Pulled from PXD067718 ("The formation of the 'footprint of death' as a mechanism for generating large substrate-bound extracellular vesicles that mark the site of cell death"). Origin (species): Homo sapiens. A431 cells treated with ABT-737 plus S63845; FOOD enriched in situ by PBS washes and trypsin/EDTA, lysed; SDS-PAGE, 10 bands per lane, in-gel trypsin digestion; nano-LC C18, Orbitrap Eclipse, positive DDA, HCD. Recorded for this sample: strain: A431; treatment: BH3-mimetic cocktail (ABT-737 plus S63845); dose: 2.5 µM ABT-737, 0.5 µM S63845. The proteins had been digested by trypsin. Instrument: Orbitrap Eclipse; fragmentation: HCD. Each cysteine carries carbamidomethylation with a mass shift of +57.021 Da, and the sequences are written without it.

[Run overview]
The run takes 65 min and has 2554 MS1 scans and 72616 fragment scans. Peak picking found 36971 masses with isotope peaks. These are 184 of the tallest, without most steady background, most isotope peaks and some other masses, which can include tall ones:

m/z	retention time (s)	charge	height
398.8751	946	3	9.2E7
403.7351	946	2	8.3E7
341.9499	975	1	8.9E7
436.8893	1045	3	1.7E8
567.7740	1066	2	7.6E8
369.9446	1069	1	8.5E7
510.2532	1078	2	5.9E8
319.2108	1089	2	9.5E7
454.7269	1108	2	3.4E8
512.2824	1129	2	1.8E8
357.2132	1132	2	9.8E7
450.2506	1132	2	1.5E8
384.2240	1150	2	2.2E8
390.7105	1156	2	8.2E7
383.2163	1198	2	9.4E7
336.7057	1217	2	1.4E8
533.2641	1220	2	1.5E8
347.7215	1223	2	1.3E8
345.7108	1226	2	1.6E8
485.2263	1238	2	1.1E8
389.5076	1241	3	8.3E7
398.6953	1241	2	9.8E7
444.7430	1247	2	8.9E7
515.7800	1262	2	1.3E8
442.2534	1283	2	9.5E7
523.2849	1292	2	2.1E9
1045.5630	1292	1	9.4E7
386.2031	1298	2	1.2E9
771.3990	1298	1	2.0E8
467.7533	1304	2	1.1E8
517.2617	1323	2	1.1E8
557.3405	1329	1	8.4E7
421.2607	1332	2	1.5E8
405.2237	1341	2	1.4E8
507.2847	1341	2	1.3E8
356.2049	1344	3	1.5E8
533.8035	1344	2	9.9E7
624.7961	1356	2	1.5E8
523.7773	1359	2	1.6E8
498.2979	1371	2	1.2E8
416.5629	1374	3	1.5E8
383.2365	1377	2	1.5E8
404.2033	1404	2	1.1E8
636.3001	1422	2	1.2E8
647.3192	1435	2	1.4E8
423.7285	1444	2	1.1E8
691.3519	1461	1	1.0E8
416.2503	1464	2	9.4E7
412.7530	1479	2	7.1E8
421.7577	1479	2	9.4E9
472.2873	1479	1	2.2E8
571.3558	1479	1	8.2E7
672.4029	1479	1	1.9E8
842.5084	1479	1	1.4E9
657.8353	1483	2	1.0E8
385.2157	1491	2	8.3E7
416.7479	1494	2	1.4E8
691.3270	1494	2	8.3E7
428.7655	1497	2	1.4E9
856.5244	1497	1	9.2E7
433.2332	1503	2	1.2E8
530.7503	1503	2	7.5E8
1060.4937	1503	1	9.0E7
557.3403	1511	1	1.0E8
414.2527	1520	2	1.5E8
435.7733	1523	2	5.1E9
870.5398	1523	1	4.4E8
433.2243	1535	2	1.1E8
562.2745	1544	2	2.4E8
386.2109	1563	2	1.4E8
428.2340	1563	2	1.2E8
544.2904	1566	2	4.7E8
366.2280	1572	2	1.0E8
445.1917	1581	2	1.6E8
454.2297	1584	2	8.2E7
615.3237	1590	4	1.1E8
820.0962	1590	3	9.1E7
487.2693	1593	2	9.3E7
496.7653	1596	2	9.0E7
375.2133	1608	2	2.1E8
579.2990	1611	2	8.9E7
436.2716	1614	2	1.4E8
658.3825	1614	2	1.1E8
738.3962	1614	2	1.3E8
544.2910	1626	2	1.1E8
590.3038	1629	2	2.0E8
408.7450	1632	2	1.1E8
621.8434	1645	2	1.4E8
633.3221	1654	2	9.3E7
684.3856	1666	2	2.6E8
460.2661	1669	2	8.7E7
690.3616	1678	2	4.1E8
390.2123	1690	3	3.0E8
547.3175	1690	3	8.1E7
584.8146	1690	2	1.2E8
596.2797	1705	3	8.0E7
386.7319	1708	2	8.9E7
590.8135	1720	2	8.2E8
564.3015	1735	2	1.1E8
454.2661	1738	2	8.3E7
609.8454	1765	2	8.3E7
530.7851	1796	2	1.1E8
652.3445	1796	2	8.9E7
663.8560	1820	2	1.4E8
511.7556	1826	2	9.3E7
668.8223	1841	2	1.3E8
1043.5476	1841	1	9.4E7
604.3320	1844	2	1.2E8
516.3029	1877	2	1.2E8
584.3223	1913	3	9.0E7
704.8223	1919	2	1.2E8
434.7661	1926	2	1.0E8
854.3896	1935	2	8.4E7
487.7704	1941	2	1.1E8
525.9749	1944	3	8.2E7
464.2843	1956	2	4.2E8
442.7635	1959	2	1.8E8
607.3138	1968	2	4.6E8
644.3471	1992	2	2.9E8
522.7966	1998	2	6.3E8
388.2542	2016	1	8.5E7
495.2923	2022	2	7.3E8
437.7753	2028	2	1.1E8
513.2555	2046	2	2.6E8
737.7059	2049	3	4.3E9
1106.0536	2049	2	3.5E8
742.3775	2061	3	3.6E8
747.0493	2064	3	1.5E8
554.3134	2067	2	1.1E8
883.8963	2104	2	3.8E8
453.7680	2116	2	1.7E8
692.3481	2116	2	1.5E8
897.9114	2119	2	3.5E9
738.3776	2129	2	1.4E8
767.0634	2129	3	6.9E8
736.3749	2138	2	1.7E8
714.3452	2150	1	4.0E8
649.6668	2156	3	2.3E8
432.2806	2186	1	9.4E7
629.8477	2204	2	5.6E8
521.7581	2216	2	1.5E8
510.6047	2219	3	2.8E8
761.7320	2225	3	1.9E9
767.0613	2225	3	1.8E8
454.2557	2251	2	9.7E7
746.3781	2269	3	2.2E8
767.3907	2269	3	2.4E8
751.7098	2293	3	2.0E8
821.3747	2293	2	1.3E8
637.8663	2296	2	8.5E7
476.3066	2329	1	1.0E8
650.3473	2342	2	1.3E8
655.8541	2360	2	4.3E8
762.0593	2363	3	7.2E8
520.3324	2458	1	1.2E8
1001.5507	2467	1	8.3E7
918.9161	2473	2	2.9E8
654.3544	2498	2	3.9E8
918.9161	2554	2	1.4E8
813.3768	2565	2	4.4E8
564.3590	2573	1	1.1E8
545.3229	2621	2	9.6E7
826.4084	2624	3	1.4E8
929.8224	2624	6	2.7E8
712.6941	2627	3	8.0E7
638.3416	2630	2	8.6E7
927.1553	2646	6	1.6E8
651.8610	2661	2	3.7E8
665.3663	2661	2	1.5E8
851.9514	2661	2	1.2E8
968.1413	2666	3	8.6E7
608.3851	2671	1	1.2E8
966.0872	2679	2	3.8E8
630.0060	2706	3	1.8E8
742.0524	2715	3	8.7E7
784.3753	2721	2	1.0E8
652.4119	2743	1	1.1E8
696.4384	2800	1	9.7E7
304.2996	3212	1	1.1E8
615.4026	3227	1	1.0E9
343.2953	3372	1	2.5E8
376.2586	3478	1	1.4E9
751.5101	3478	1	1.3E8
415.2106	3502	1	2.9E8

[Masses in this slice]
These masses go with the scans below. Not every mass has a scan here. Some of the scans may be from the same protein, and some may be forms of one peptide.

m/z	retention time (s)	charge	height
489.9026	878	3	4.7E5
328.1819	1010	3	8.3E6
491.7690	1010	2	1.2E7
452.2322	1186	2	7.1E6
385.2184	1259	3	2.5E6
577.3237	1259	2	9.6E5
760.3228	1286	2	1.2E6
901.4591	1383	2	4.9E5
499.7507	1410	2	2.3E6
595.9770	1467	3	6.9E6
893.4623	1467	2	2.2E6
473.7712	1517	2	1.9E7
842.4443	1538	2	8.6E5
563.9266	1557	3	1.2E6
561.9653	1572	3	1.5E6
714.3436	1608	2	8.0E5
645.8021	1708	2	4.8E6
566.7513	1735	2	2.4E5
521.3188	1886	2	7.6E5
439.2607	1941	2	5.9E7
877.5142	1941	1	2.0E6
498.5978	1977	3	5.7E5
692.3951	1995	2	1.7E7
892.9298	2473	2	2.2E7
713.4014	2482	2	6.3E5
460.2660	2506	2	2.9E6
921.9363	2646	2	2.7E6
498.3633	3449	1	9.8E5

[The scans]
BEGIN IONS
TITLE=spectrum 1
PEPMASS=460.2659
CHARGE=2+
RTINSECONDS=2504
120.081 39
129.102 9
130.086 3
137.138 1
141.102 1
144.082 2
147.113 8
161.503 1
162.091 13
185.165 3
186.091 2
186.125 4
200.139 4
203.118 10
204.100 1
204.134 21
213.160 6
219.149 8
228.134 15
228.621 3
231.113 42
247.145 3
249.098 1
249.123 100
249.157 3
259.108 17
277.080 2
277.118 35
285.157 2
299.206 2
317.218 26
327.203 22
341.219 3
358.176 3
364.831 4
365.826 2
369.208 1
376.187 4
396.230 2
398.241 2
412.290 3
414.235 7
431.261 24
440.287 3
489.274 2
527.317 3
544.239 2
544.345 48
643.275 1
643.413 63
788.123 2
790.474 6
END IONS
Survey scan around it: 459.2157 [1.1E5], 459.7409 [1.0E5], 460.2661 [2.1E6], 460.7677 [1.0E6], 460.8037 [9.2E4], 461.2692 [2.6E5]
Possible peptides:
- (+42.01)-SFVLNLGK (0.85)
- other (0.15)
Protein: Galectin-1 (LGALS1, P09382)
Fragment matches: 249.123 a2, 643.413 y6, 544.345 y5, 120.081 imm F, 277.118 b2, 317.218 y3, 431.261 y4, 327.203 int(VLN), 204.134 y2, 259.108 b2-H2O, 228.134 int(LN), 129.102 y1-H2O, 147.113 y1, 219.149 int(FV-CO), 414.235 y4-NH3, 790.474 y7, 213.160 int(VL), 200.139 int(LN-CO), 376.187 b3, 186.125 y2-H2O, 247.145 int(FV), 440.287 int(VLNL), 527.317 y5-NH3, 341.219 int(LNL), 185.165 int(VL-CO), 130.086 y1-NH3, 358.176 b3-H2O, 299.206 y3-H2O, 285.157 int(NLG), 398.241 int(LNLG), 489.274 b4

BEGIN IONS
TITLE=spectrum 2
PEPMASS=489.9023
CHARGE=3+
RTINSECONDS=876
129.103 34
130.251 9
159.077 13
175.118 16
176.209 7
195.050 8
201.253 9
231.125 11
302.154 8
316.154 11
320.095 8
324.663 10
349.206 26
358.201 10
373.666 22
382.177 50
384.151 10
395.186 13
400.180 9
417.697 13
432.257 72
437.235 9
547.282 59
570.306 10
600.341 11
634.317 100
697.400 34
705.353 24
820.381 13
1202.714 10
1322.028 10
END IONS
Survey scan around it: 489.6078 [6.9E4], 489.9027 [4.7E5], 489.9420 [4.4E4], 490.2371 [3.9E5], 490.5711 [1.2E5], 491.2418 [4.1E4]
Possible peptides:
- KHNGPNDASDGTVR (0.90)
Protein: Heterogeneous nuclear ribonucleoprotein H3 (HNRNPH3, P31942)
Fragment matches: 634.317 y6, 432.257 y4, 547.282 y5, 382.177 b7++, 705.353 y7, 373.666 b7-NH3++, 175.118 y1, 159.077 int(AS), 417.697 b8++, 820.381 y8, 316.154 b6-NH3++, 384.151 int(GPND), 324.663 b6++

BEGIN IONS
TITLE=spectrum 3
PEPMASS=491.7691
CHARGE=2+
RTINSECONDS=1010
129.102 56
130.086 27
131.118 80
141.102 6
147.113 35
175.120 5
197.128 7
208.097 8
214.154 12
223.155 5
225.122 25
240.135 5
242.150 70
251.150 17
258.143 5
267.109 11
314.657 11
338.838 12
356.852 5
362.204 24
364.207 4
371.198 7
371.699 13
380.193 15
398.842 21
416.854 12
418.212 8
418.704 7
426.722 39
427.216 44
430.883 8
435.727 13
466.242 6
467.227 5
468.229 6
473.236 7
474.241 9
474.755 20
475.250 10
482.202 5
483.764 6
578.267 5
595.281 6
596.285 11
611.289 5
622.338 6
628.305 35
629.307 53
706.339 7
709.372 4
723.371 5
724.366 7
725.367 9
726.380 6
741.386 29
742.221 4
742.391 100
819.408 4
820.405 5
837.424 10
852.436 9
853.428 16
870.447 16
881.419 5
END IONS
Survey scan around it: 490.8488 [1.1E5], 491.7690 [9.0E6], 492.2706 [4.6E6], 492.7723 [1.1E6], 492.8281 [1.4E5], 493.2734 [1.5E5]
Possible peptides:
- LQLHESQK (0.98)
Protein: Src substrate cortactin (CTTN, Q14247)
Fragment matches: 242.150 b2, 129.102 y1-H2O, 147.113 y1, 628.305 y5, 741.386 y6, 130.086 y1-NH3, 225.122 b2-NH3, 362.204 y3, 380.193 int(LHE), 214.154 a2, 314.657 y5++, 724.366 y6-NH3, 473.236 y4-H2O, 371.198 y6++, 482.202 int(HESQ), 258.143 y2-NH3, 723.371 y6-H2O, 820.405 b7-NH3 M+1, 467.227 int(LHES), 819.408 b7-NH3

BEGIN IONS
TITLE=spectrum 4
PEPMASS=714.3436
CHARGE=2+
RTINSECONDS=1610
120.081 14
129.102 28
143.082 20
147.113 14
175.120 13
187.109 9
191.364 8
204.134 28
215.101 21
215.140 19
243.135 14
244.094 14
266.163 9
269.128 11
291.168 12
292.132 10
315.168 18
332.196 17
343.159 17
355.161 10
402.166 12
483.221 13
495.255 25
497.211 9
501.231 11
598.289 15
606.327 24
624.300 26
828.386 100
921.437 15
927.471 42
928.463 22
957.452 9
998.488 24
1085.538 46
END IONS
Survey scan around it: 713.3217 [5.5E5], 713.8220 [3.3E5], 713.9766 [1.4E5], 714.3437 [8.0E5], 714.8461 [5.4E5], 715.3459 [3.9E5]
Possible peptides:
- VDQSAVGFEYQGK (0.99)
Protein: Src substrate cortactin (CTTN, Q14247)
Fragment matches: 828.386 y7, 1085.538 y10, 927.471 y8, 204.134 y2, 129.102 y1-H2O, 624.300 y5, 495.255 y4, 998.488 y9, 215.101 b2, 315.168 a3, 332.196 y3, 343.159 b3, 598.289 y11-H2O++, 120.081 imm F, 244.094 int(DQ), 147.113 y1, 483.221 b5-H2O, 501.231 b5, 187.109 a2

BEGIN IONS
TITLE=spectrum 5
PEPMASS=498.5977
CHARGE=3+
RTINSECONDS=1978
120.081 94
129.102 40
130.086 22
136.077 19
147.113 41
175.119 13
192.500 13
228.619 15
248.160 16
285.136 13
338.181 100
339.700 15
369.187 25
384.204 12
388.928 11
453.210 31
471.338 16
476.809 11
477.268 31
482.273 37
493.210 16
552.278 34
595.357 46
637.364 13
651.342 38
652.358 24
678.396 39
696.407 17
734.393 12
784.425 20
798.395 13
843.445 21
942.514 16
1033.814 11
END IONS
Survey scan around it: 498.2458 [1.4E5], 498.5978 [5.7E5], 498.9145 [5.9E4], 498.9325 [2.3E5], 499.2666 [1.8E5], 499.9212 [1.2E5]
Possible peptides:
- RPDLLTM(+15.99)VVDYR (0.99)
Protein: Astrocytic phosphoprotein PEA-15 (PEA15, Q15121)
Fragment matches: 338.181 y2, 595.357 b5, 678.396 b6-H2O, 651.342 y5, 482.273 b4, 552.278 y4, 477.268 precursor-CH4SO+++, 453.210 y3, 369.187 b3, 843.445 b7, 136.077 imm Y, 696.407 b6, 942.514 b8, 339.700 b6-H2O++, 175.119 y1, 798.395 y6

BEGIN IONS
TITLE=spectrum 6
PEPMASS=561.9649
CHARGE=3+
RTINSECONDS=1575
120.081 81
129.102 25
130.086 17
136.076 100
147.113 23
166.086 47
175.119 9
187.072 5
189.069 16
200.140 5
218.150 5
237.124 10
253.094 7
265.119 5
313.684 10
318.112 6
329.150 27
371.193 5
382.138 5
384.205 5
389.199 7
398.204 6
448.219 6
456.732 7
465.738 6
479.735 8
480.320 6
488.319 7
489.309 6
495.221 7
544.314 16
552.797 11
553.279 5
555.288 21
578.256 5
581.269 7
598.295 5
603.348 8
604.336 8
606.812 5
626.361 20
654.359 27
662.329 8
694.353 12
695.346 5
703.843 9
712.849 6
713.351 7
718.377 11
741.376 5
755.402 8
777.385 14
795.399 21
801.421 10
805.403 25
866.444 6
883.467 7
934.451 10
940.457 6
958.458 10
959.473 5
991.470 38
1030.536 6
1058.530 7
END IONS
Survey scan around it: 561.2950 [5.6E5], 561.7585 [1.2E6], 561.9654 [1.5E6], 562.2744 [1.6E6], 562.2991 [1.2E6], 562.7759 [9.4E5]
Possible peptides:
- (+42.01)-LRENVFQEHQTLK (0.60)
- other (0.40)
Protein: Src substrate cortactin (CTTN, Q14247), if the peptide is right
Fragment matches: 120.081 imm F, 654.359 b5, 129.102 y1-H2O, 147.113 y1, 555.288 b4, 626.361 y5, 130.086 y1-NH3, 313.684 y5++, 801.421 b6, 703.843 b11-H2O++, 755.402 y6, 662.329 b10++, 883.467 y7, 456.732 b7-NH3++, 1058.530 b8, 713.351 b11++ M+1, 1030.536 y8, 866.444 y7-NH3, 712.849 b11++, 489.309 y4, 598.295 b9++

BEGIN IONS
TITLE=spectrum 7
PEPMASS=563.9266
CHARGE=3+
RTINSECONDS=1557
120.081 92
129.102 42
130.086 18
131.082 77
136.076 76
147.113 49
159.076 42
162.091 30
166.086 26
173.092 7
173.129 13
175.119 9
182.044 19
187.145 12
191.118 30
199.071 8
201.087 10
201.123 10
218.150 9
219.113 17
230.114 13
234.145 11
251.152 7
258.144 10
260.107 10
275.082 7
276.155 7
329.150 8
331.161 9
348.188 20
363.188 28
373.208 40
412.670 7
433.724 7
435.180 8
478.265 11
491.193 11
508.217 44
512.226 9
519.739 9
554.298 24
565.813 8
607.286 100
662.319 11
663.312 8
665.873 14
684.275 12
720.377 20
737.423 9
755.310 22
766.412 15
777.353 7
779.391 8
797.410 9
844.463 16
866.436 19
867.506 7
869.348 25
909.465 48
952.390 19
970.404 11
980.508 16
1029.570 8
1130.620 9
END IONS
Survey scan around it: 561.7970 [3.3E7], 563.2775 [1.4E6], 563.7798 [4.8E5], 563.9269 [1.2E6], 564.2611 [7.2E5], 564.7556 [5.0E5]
Possible peptides:
- (+42.01)-FNAHGDANTIVCNSK (0.75)
- other (0.25)
Protein: Galectin-1 (LGALS1, P09382), if the peptide is right
Fragment matches: 607.286 y5, 120.081 imm F, 147.113 y1, 508.217 y4, 129.102 y1-H2O, 162.091 a1, 166.086 y3-NH3++, 869.348 b8, 755.310 b7, 720.377 y6, 348.188 y3, 952.390 b9-H2O, 130.086 y1-NH3, 684.275 b6, 234.145 y2, 970.404 b9, 491.193 y4-NH3, 260.107 int(VC), 512.226 b4, 331.161 y3-NH3, 435.180 b8++, 275.082 int(CN)

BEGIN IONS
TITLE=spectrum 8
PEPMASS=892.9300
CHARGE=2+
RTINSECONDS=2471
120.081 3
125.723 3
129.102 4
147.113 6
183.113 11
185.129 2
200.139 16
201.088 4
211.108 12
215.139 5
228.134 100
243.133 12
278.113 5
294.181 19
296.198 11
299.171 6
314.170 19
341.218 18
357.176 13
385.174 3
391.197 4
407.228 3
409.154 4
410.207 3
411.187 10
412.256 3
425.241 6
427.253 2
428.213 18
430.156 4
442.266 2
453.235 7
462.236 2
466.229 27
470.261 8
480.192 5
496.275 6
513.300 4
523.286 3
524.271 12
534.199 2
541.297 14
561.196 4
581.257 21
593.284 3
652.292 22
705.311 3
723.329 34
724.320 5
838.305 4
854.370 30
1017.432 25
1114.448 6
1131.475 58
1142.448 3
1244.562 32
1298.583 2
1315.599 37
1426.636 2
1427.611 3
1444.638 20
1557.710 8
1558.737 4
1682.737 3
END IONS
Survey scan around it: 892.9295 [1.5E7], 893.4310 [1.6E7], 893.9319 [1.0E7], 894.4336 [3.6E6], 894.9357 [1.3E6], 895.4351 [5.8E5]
Possible peptides:
- LNLEAINYMAADGDFK (0.99)
Protein: Galectin-1 (LGALS1, P09382)
Fragment matches: 228.134 b2, 1131.475 y10, 1315.599 y12, 723.329 y7, 1244.562 y11, 854.370 y8, 466.229 y4, 1017.432 y9, 652.292 y6, 581.257 y5, 1444.638 y13, 294.181 y2, 314.170 int(LEA), 428.213 int(NLEA), 341.218 b3, 200.139 a2, 541.297 b5, 357.176 int(NLE), 211.108 b2-NH3, 243.133 int(LE), 524.271 b5-NH3, 470.261 b4, 453.235 b4-NH3, 1114.448 y10-NH3, 299.171 int(AIN), 147.113 y1, 278.113 int(NY), 215.139 int(LE-CO), 480.192 int(NYMA), 129.102 y1-H2O, 513.300 a5, 409.154 int(NYM), 201.088 int(EA), 391.197 y3-H2O, 120.081 imm F, 1427.611 y13-NH3, 523.286 b5-H2O, 1426.636 y13-H2O, 442.266 a4, 462.236 int(AINY), 427.253 int(LEAI), 185.129 int(AI)

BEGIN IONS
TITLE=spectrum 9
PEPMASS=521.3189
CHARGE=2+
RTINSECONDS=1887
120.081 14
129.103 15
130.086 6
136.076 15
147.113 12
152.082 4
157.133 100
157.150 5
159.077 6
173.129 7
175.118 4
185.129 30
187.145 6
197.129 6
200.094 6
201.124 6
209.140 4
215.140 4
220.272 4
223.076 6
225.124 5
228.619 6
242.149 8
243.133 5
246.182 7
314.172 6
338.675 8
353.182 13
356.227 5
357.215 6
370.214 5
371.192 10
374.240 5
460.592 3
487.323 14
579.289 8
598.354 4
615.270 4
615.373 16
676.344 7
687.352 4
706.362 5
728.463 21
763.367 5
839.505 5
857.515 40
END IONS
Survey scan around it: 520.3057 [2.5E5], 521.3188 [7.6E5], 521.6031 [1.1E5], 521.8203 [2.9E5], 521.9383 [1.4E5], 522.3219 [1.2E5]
Possible peptides:
- AIELQLQVK (0.99)
Protein: RNA polymerase II-associated protein 3 (RPAP3, Q9H6T3)
Fragment matches: 157.133 a2, 857.515 y7, 185.129 b2, 728.463 y6, 129.103 y1-H2O, 487.323 y4, 353.182 int(ELQ-H2O), 147.113 y1, 371.192 int(ELQ), 242.149 int(LQ), 246.182 y2, 130.086 y1-NH3, 357.215 y3-NH3, 314.172 b3, 243.133 int(IE), 374.240 y3, 839.505 y7-H2O, 225.124 int(IE-H2O), 356.227 y6-NH3++, 215.140 int(IE-CO), 598.354 y5-NH3

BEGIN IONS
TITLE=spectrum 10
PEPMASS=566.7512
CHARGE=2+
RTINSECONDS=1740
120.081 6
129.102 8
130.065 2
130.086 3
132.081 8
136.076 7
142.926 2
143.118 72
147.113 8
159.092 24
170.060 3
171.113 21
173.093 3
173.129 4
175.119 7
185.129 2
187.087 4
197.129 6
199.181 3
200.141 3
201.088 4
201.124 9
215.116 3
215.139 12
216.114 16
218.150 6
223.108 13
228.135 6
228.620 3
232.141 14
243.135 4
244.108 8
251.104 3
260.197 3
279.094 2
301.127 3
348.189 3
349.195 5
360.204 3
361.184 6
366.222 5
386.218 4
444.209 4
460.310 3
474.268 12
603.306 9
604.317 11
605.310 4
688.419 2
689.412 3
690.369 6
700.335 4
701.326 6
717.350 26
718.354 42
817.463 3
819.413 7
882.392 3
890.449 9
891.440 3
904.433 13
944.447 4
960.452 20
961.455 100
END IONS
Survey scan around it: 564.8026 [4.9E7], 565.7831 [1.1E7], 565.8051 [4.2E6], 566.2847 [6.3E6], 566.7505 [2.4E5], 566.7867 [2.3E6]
Possible peptides:
- SYDYEAWAK (0.50)
- other (0.50)
Protein: RNA polymerase II-associated protein 3 (RPAP3, Q9H6T3), if the peptide is right
Fragment matches: 159.092 imm W, 223.108 a2, 604.317 y5, 201.124 y2-NH3, 129.102 y1-H2O, 147.113 y1, 136.076 imm Y, 218.150 y2, 386.218 y3-H2O, 130.086 y1-NH3, 251.104 b2, 882.392 y7, 200.141 y2-H2O

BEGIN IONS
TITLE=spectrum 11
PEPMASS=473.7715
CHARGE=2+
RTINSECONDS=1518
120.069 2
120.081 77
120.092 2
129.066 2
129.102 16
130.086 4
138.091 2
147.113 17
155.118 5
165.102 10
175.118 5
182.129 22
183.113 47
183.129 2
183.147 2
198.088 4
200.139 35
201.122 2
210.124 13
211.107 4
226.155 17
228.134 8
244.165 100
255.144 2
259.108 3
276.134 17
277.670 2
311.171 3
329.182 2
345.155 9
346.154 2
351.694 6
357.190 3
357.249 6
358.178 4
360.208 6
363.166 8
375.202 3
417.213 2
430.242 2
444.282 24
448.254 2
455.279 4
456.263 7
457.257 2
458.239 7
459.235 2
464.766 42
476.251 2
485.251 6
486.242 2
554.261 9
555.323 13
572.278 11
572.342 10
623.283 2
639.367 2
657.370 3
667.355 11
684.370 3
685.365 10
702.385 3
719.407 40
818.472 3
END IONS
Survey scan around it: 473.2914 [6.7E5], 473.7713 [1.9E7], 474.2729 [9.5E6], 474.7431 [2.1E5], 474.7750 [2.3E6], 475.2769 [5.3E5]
Possible peptides:
- QVFQSLPK (0.99)
Protein: Mitochondrial import inner membrane translocase subunit TIM14 (DNAJC19, Q96DA6)
Fragment matches: 244.165 y2, 120.081 imm F, 183.113 int(SL-H2O), 464.766 precursor-H2O++, 719.407 y6, 200.139 a2, 444.282 y4, 226.155 y2-H2O, 276.134 int(FQ), 147.113 y1, 129.102 y1-H2O, 210.124 b2-H2O, 572.278 b5-H2O, 572.342 y5, 685.365 b6-H2O, 345.155 int(FQS-H2O), 363.166 int(FQS), 228.134 b2, 357.249 y3, 360.208 y6++, 351.694 y6-NH3++, 485.251 b4-H2O, 130.086 y1-NH3, 211.107 b2-NH3, 358.178 b3-NH3, 818.472 y7, 375.202 b3, 702.385 y6-NH3, 357.190 b3-H2O, 311.171 int(QSL-H2O), 201.122 int(SL), 277.670 y5-H2O++, 329.182 int(QSL), 476.251 int(FQSL)

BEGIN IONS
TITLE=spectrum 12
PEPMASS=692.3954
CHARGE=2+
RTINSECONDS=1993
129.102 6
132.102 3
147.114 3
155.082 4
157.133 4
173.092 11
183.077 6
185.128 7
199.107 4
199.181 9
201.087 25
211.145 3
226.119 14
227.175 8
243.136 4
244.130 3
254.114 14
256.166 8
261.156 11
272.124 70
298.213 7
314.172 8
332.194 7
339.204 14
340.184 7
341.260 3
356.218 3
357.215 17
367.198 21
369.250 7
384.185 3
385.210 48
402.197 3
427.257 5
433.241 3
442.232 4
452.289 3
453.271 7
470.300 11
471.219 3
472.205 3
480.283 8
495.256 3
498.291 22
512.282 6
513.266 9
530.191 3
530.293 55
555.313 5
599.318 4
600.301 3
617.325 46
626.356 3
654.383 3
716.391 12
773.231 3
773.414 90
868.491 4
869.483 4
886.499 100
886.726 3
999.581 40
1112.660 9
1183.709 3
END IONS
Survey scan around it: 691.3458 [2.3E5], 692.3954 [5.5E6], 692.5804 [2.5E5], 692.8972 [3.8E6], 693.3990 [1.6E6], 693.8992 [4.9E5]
Possible peptides:
- EAALILGVSPTANK (0.99)
Protein: Mitochondrial import inner membrane translocase subunit TIM14 (DNAJC19, Q96DA6)
Fragment matches: 886.499 y9, 773.414 y8, 272.124 b3, 530.293 y5, 385.210 b4, 617.325 y6, 999.581 y10, 201.087 b2, 498.291 b5, 367.198 b4-H2O, 357.215 a4, 254.114 b3-H2O, 716.391 y7, 173.092 a2, 470.300 a5, 261.156 y2, 1112.660 y11, 513.266 y5-NH3, 199.181 int(LI-CO), 256.166 int(AAL), 480.283 b5-H2O, 227.175 int(LI), 332.194 y3, 298.213 int(ALI), 369.250 int(AALI), 185.128 int(AL), 129.102 y1-H2O, 183.077 b2-H2O, 512.282 y5-H2O, 157.133 int(AL-CO), 868.491 y9-H2O, 599.318 y6-H2O, 199.107 int(PT), 384.185 int(PTAN), 244.130 a3, 1183.709 y12, 600.301 y6-NH3, 147.114 y1, 433.241 y4

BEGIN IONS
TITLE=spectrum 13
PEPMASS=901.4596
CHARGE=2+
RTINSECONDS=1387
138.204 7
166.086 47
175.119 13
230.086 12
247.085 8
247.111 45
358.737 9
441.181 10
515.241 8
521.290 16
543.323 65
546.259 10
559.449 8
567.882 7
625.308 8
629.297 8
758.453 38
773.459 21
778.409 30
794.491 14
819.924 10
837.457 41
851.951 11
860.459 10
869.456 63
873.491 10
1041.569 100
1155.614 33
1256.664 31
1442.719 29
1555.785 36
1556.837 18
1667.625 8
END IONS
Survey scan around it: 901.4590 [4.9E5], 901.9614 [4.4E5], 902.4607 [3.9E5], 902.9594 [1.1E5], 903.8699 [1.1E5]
Possible peptides:
- VM(+15.99)LGETNPADSKPGTIR (0.99)
Protein: Isoform 3 of Nucleoside diphosphate kinase B (NME2, P22392-2) (or a close relative)
Fragment matches: 1041.569 y10, 543.323 y5, 869.456 precursor-CH4SO++, 247.111 b2, 758.453 y7, 1155.614 y11, 1256.664 y12, 778.409 y15++, 1442.719 y14, 521.290 y10++, 175.119 y1, 546.259 b5, 629.297 b6-H2O

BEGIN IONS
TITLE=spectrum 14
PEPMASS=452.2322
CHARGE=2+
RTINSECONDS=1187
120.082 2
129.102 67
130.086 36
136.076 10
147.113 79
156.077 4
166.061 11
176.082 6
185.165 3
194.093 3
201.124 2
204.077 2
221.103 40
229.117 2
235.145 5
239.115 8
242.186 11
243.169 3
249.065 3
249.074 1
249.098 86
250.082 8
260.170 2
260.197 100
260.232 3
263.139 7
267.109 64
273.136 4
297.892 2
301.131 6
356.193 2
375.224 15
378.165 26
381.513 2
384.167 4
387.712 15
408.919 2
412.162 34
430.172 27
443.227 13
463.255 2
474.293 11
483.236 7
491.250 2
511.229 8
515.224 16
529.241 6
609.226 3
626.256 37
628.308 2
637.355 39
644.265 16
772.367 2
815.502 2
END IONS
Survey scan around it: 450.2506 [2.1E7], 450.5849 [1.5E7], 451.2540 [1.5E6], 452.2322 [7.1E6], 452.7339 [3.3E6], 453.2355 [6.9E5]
Possible peptides:
- EHYVDLK (0.99)
Protein: Isoform 3 of Nucleoside diphosphate kinase B (NME2, P22392-2) (or a close relative)
Fragment matches: 260.197 y2, 249.098 b2-H2O, 147.113 y1, 129.102 y1-H2O, 267.109 b2, 637.355 y5, 626.256 b5-H2O, 130.086 y1-NH3, 412.162 b3-H2O, 430.172 b3, 378.165 int(YVD), 644.265 b5, 515.224 int(HYVD), 375.224 y3, 387.712 y6++, 443.227 precursor-H2O++, 242.186 y2-H2O, 474.293 y4, 136.076 imm Y, 239.115 a2, 511.229 b4-H2O, 263.139 int(YV), 529.241 b4, 301.131 int(HY), 235.145 int(YV-CO), 273.136 int(HY-CO), 243.169 y2-NH3, 491.250 int(YVDL), 201.124 int(DL-CO), 229.117 int(DL)

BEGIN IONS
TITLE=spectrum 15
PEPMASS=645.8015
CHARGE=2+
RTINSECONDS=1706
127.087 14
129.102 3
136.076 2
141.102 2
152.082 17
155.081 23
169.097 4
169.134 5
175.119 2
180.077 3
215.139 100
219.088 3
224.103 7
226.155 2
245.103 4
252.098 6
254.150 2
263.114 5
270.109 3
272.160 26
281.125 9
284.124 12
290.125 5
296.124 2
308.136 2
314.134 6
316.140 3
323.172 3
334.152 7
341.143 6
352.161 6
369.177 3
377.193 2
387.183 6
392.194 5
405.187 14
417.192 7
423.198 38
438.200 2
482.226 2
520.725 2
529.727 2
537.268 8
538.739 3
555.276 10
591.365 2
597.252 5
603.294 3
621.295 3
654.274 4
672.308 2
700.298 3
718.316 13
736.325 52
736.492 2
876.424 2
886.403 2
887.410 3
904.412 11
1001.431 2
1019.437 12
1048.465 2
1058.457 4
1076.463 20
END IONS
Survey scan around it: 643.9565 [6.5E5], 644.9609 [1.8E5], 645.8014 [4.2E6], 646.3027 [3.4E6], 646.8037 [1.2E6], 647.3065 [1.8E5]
Possible peptides:
- (+42.01)-HTAAPTDPADGPV (0.80)
- other (0.20)
Protein: Proteolipid protein 2 (PLP2, Q04941), if the peptide is right
Fragment matches: 215.139 y2, 736.325 b7, 423.198 b4, 272.160 y3, 155.081 int(GP), 1076.463 b11, 152.082 a1, 127.087 int(GP-CO), 405.187 b4-H2O, 718.316 b7-H2O, 284.124 int(DPA), 1019.437 b10, 904.412 b9, 555.276 y6, 281.125 b2, 537.268 y6-H2O, 417.192 b8++, 334.152 b3-H2O, 352.161 b3, 341.143 int(PADG), 314.134 int(PTD), 387.183 y4, 597.252 int(PTDPAD), 263.114 b2-H2O, 169.097 int(AP), 1058.457 b11-H2O, 270.109 int(DGP), 621.295 b6, 180.077 b1, 369.177 y4-H2O, 538.739 b11++, 603.294 b6-H2O, 1001.431 b10-H2O, 876.424 a9, 438.200 int(PADGP), 141.102 int(AP-CO), 529.727 b11-H2O++, 1048.465 a11, 886.403 b9-H2O, 296.124 int(PTD-H2O), 482.226 int(PTDPA), 254.150 y3-H2O

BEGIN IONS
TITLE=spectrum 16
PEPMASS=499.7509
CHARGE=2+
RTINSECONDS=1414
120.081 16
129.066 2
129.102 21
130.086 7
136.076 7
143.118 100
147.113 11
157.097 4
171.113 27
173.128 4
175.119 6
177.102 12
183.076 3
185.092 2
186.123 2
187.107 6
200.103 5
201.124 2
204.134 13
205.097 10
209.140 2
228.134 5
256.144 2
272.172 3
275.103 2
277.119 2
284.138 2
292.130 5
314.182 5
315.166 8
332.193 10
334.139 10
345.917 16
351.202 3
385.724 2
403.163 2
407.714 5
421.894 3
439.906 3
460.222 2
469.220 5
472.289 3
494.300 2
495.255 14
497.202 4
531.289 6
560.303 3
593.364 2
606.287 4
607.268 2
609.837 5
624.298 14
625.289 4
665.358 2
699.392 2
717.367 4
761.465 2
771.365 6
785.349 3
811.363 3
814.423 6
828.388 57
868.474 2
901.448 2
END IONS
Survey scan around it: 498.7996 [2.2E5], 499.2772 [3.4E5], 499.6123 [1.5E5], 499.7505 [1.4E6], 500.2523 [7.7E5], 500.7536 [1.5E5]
Compared with scan 4, the neutral mass is about 429.19 Da lighter. Shared peaks include scan 4's y1, y2, y3, y4, y5 and y7.
Possible peptides:
- AVGFEYQGK (0.99)
Protein: Src substrate cortactin (CTTN, Q14247)
Fragment matches: 143.118 a2, 828.388 y7, 171.113 b2, 129.102 y1-H2O, 120.081 imm F, 495.255 y4, 624.298 y5, 204.134 y2, 177.102 int(GF-CO), 147.113 y1, 205.097 int(GF), 334.139 int(GFE), 332.193 y3, 315.166 y3-NH3, 136.076 imm Y, 130.086 y1-NH3, 187.107 y2-NH3, 771.365 y6, 228.134 b3, 314.182 y3-H2O, 292.130 int(YQ), 157.097 int(VG), 497.202 int(GFEY), 606.287 y5-H2O, 811.363 y7-NH3, 186.123 y2-H2O, 277.119 int(FE), 607.268 y5-NH3

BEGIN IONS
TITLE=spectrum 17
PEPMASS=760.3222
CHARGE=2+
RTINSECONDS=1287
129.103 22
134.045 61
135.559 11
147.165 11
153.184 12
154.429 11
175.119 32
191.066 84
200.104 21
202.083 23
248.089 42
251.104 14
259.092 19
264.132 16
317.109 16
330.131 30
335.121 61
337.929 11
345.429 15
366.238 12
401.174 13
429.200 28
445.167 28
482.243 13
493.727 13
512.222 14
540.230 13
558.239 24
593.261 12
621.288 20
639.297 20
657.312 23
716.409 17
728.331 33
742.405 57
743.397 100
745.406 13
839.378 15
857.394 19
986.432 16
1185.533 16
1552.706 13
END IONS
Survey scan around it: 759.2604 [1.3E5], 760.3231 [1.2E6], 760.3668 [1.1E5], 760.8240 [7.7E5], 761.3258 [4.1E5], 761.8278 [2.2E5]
Possible peptides:
- (+42.01)-EKEEVAEEAQSGGD (0.45)
- EK(+42.01)EEVAEEAQSGGD (0.15)
- other (0.40)
The site of the modification is ambiguous.
Protein: Gamma-synuclein (SNCG, O76070), if the peptide is right
Fragment matches, assuming the first: 191.066 y2, 335.121 y4, 134.045 y1, 248.089 y3, 330.131 int(AEE), 429.200 b3, 445.167 y5-H2O, 558.239 b4, 202.083 int(SGG), 657.312 b5, 200.104 int(AQ), 639.297 b5-H2O, 857.394 b7, 259.092 int(EE), 986.432 b8, 1185.533 b10, 317.109 y4-H2O, 839.378 b7-H2O, 540.230 b4-H2O, 493.727 b8++, 593.261 b10++

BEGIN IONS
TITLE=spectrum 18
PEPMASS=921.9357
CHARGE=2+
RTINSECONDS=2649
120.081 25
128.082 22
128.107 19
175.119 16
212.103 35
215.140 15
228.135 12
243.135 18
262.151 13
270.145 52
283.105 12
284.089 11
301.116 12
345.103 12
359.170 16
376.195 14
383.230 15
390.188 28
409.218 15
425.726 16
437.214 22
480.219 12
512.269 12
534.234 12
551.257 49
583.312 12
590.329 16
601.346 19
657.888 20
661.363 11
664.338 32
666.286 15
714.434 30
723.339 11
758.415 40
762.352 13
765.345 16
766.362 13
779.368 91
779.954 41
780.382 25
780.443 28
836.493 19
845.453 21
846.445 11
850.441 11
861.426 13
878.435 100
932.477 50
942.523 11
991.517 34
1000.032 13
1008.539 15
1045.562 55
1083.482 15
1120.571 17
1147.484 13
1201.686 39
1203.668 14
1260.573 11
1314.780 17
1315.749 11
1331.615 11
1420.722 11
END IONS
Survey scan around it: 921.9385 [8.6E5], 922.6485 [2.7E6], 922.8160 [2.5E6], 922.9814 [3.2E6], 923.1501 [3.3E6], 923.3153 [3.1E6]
Possible peptides:
- (+42.01)-LNLEAINYM(+15.99)AADGDFK (0.40)
- other (0.60)
Protein: Galectin-1 (LGALS1, P09382), if the peptide is right
Fragment matches: 270.145 b2, 120.081 imm F, 128.107 a1, 1083.482 y10-CH4SO, 409.218 y3, 383.230 b3, 1147.484 y10, 583.312 b5, 512.269 b4, 1331.615 y12, 723.339 y7, 1260.573 y11

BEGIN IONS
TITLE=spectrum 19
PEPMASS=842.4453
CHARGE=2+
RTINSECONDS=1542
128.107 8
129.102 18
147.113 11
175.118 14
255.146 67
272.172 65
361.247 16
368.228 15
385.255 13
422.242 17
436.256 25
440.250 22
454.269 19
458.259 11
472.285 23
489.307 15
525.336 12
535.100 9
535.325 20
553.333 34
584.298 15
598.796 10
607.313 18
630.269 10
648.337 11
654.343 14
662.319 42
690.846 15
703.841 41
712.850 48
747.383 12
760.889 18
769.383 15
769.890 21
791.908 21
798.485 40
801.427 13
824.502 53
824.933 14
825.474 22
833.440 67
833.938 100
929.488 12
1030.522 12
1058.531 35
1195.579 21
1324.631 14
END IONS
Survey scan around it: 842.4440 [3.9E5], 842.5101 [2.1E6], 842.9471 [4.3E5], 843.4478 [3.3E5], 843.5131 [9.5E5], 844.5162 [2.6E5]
Possible peptides:
- (+42.01)-LRENVFQEHQTLK (0.50)
- other (0.50)
Protein: Src substrate cortactin (CTTN, Q14247), if the peptide is right
Fragment matches: 833.938 precursor-NH3++, 833.440 precursor-H2O++, 712.850 b11++, 662.319 b10++, 703.841 b11-H2O++, 1058.531 b8, 472.285 y4-NH3, 769.890 b12++ M+1, 1195.579 b9, 760.889 b12-NH3++, 129.102 y1-H2O, 361.247 y3, 489.307 y4, 769.383 b12++, 801.427 b6, 929.488 b7, 1030.522 y8, 147.113 y1, 128.107 a1

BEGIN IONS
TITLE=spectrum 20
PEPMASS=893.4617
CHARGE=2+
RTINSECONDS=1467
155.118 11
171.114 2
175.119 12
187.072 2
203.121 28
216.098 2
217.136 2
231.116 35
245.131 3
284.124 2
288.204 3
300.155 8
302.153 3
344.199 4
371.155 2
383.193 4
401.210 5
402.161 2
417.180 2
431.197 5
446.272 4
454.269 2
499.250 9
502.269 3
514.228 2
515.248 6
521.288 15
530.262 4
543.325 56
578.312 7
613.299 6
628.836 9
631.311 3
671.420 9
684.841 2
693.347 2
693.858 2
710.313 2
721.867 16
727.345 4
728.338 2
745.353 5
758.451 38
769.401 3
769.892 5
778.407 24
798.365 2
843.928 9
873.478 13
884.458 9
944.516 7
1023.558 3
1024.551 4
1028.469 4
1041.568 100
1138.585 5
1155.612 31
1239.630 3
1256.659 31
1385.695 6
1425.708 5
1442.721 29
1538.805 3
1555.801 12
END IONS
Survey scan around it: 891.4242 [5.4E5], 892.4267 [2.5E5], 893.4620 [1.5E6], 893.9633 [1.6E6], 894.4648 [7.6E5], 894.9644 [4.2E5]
Compared with scan 13, this peptide measures about 16.00 Da lighter. Shared peaks include that scan's y5, y7, y10, y10++, y11, y12, y14 and y15++. Shifted by that mass: scan 13's b2 to 231.116, b5 to 530.262.
Possible peptides:
- VMLGETNPADSKPGTIR (0.99)
Protein: Isoform 3 of Nucleoside diphosphate kinase B (NME2, P22392-2) (or a close relative)
Fragment matches: 1041.568 y10, 543.325 y5, 758.451 y7, 231.116 b2, 1256.659 y12, 1155.612 y11, 1442.721 y14, 203.121 a2, 778.407 y15++, 721.867 y14++, 521.288 y10++, 873.478 y8, 1555.801 y15, 175.119 y1, 884.458 precursor-H2O++, 671.420 y6, 628.836 y12++, 843.928 y16++, 499.250 int(PADSK), 300.155 int(LGE), 944.516 y9, 578.312 y11++, 613.299 b6-H2O, 1385.695 y13, 1138.585 y11-NH3, 769.892 y15-NH3++, 745.353 b7, 1425.708 y14-NH3, 431.197 int(MLGE), 727.345 b7-H2O, 446.272 y4, 344.199 b3, 530.262 b5, 1024.551 y10-NH3, 1028.469 b10, 288.204 y2, 1023.558 y10-H2O, 502.269 a5, 1239.630 y12-NH3, 631.311 b6, 769.401 y15-H2O++, 302.153 int(MLG), 245.131 int(ML), 693.347 y13++, 171.114 int(LG), 216.098 int(TN), 284.124 int(PAD), 187.072 int(GE), 371.155 int(PADS), 684.841 y13-NH3++, 402.161 int(GETN), 217.136 int(ML-CO)

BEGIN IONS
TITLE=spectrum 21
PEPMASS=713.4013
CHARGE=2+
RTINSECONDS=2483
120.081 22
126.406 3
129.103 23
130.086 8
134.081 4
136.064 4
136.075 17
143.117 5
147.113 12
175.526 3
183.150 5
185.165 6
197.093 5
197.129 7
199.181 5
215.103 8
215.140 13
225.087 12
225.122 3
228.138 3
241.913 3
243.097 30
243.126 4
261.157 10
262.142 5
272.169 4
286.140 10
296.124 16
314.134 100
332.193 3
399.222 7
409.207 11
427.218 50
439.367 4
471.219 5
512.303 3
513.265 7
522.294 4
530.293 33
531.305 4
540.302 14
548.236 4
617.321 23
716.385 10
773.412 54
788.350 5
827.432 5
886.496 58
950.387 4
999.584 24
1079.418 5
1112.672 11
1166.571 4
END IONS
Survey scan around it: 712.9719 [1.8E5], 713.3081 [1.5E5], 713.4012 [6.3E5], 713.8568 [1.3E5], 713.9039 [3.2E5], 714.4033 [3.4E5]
Relative to scan 12, this peptide measures about 42.01 Da heavier. Shared peaks include scan 12's y3, y5, y6, y7, y8, y9, y10 and y11. Moved by the same mass: that scan's b2 to 243.097, b3 to 314.134, b4 to 427.218, b5 to 540.302.
Possible peptides:
- (+42.01)-EAALILGVSPTANK (0.85)
- other (0.15)
Protein: Mitochondrial import inner membrane translocase subunit TIM14 (DNAJC19, Q96DA6)
Fragment matches: 314.134 b3, 886.496 y9, 773.412 y8, 427.218 b4, 530.293 y5, 243.097 b2, 999.584 y10, 129.103 y1-H2O, 617.321 y6, 296.124 b3-H2O, 540.302 b5, 147.113 y1, 225.087 b2-H2O, 409.207 b4-H2O, 1112.672 y11, 286.140 a3, 716.385 y7, 261.157 y2, 130.086 y1-NH3, 215.103 a2, 513.265 y5-NH3, 399.222 a4, 522.294 b5-H2O, 512.303 a5, 332.193 y3

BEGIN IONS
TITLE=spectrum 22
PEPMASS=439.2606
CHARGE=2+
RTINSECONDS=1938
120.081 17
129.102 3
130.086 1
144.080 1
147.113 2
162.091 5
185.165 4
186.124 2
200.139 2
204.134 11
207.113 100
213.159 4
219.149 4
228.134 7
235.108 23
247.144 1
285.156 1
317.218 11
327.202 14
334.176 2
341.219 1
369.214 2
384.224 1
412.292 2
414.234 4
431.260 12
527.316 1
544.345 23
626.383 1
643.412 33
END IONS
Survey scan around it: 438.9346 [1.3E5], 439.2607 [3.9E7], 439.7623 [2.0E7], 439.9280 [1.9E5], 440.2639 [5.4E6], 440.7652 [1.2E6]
Against scan 1, this peptide measures about 42.01 Da lighter. Shared peaks include scan 1's y1, y2, y3, y4, y5 and y6. Moved by the same mass: scan 1's b2 to 235.108, b3 to 334.176.
Possible peptides:
- SFVLNLGK (0.99)
Protein: Galectin-1 (LGALS1, P09382)
Fragment matches: 207.113 a2, 643.412 y6, 544.345 y5, 235.108 b2, 120.081 imm F, 327.202 int(VLN), 431.260 y4, 317.218 y3, 204.134 y2, 228.134 int(LN), 219.149 int(FV-CO), 213.159 int(VL), 414.234 y4-NH3, 185.165 int(VL-CO), 129.102 y1-H2O, 334.176 b3, 200.139 int(LN-CO), 147.113 y1, 186.124 y2-H2O, 341.219 int(LNL), 626.383 y6-NH3, 247.144 int(FV), 130.086 y1-NH3, 527.316 y5-NH3, 285.156 int(NLG)

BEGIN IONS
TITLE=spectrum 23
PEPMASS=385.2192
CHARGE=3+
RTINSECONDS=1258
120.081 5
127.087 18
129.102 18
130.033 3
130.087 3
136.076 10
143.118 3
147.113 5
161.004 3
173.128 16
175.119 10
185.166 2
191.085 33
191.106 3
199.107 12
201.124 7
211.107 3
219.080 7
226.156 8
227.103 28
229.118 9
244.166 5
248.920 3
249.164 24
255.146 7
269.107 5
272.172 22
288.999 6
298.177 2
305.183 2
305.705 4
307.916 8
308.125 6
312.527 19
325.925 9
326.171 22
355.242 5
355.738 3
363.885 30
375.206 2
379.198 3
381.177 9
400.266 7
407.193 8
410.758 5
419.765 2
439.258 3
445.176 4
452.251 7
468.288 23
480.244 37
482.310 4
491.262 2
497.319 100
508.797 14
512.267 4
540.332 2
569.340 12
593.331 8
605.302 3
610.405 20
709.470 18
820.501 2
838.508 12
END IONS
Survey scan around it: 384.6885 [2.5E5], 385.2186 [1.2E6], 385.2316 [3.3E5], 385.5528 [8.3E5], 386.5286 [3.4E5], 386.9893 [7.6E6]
Possible peptides:
- M(+15.99)APEVLPKPR (0.99)
Protein: Cytochrome c oxidase subunit 6C (COX6C, P09669)
Fragment matches: 497.319 y4, 480.244 b5-CH4SO, 191.085 a2, 363.885 precursor-CH4SO+++, 227.103 int(PE), 249.164 y4++, 468.288 y8++, 272.172 y2, 326.171 int(PEV), 610.405 y5, 312.527 y8+++, 709.470 y6, 199.107 int(PE-CO), 838.508 y7, 175.119 y1, 381.177 b4-CH4SO, 229.118 int(EV), 226.156 int(PK), 593.331 b6-CH4SO, 201.124 int(EV-CO), 219.080 b2, 255.146 y2-NH3, 400.266 y3, 355.242 y6++, 410.758 y7-H2O++, 305.705 y5++, 445.176 b4, 439.258 int(PEVL), 211.107 int(EV-H2O), 419.765 y7++, 820.501 y7-H2O

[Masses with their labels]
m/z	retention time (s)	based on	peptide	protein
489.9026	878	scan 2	KHNGPNDASDGTVR	HNRNPH3
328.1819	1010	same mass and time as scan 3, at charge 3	LQLHESQK	CTTN
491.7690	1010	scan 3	LQLHESQK	CTTN
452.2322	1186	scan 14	EHYVDLK	NME2 (or a close relative)
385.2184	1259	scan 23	M(+15.99)APEVLPKPR	COX6C
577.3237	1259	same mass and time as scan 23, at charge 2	M(+15.99)APEVLPKPR	COX6C
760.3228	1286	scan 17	(+42.01)-EKEEVAEEAQSGGD (only a guess)	SNCG, if the peptide is right
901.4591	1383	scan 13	VM(+15.99)LGETNPADSKPGTIR	NME2 (or a close relative)
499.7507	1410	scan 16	AVGFEYQGK	CTTN
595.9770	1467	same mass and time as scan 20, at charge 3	VMLGETNPADSKPGTIR	NME2 (or a close relative)
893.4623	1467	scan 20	VMLGETNPADSKPGTIR	NME2 (or a close relative)
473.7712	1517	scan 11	QVFQSLPK	DNAJC19
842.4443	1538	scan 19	(+42.01)-LRENVFQEHQTLK (uncertain)	CTTN, if the peptide is right
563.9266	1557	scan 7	(+42.01)-FNAHGDANTIVCNSK (uncertain)	LGALS1, if the peptide is right
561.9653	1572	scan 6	(+42.01)-LRENVFQEHQTLK (uncertain)	CTTN, if the peptide is right
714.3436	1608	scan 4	VDQSAVGFEYQGK	CTTN
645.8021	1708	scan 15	(+42.01)-HTAAPTDPADGPV (uncertain)	PLP2, if the peptide is right
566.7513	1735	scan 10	SYDYEAWAK (uncertain)	RPAP3, if the peptide is right
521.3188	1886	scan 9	AIELQLQVK	RPAP3
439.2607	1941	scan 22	SFVLNLGK	LGALS1
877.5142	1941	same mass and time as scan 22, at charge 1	SFVLNLGK	LGALS1
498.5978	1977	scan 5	RPDLLTM(+15.99)VVDYR	PEA15
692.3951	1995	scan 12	EAALILGVSPTANK	DNAJC19
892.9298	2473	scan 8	LNLEAINYMAADGDFK	LGALS1
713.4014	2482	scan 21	(+42.01)-EAALILGVSPTANK	DNAJC19
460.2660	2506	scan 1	(+42.01)-SFVLNLGK	LGALS1
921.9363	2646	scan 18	(+42.01)-LNLEAINYM(+15.99)AADGDFK (only a guess)	LGALS1, if the peptide is right
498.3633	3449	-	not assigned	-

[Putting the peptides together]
- Scans 1, 8 and 22: 2 peptides of Galectin-1 (LGALS1, P09382). These scans cover residues 30-37 and 113-128 of its 135 residues. Scans 7 and 18 may belong here too.
- Scans 3, 4 and 16: 3 peptides of Src substrate cortactin (CTTN, Q14247). These scans cover residues 132-144 and 256-263 of its 550 residues. Scans 6 and 19 may belong here too.
- Scans 11, 12 and 21: 2 peptides of Mitochondrial import inner membrane translocase subunit TIM14 (DNAJC19, Q96DA6). These scans cover residues 35-42 and 62-75 of its 116 residues.
- Scans 13, 14 and 20: 2 peptides of Isoform 3 of Nucleoside diphosphate kinase B (NME2, P22392-2). These scans cover residues 50-56 and 89-105 of its 267 residues. Each could also come from a close relative.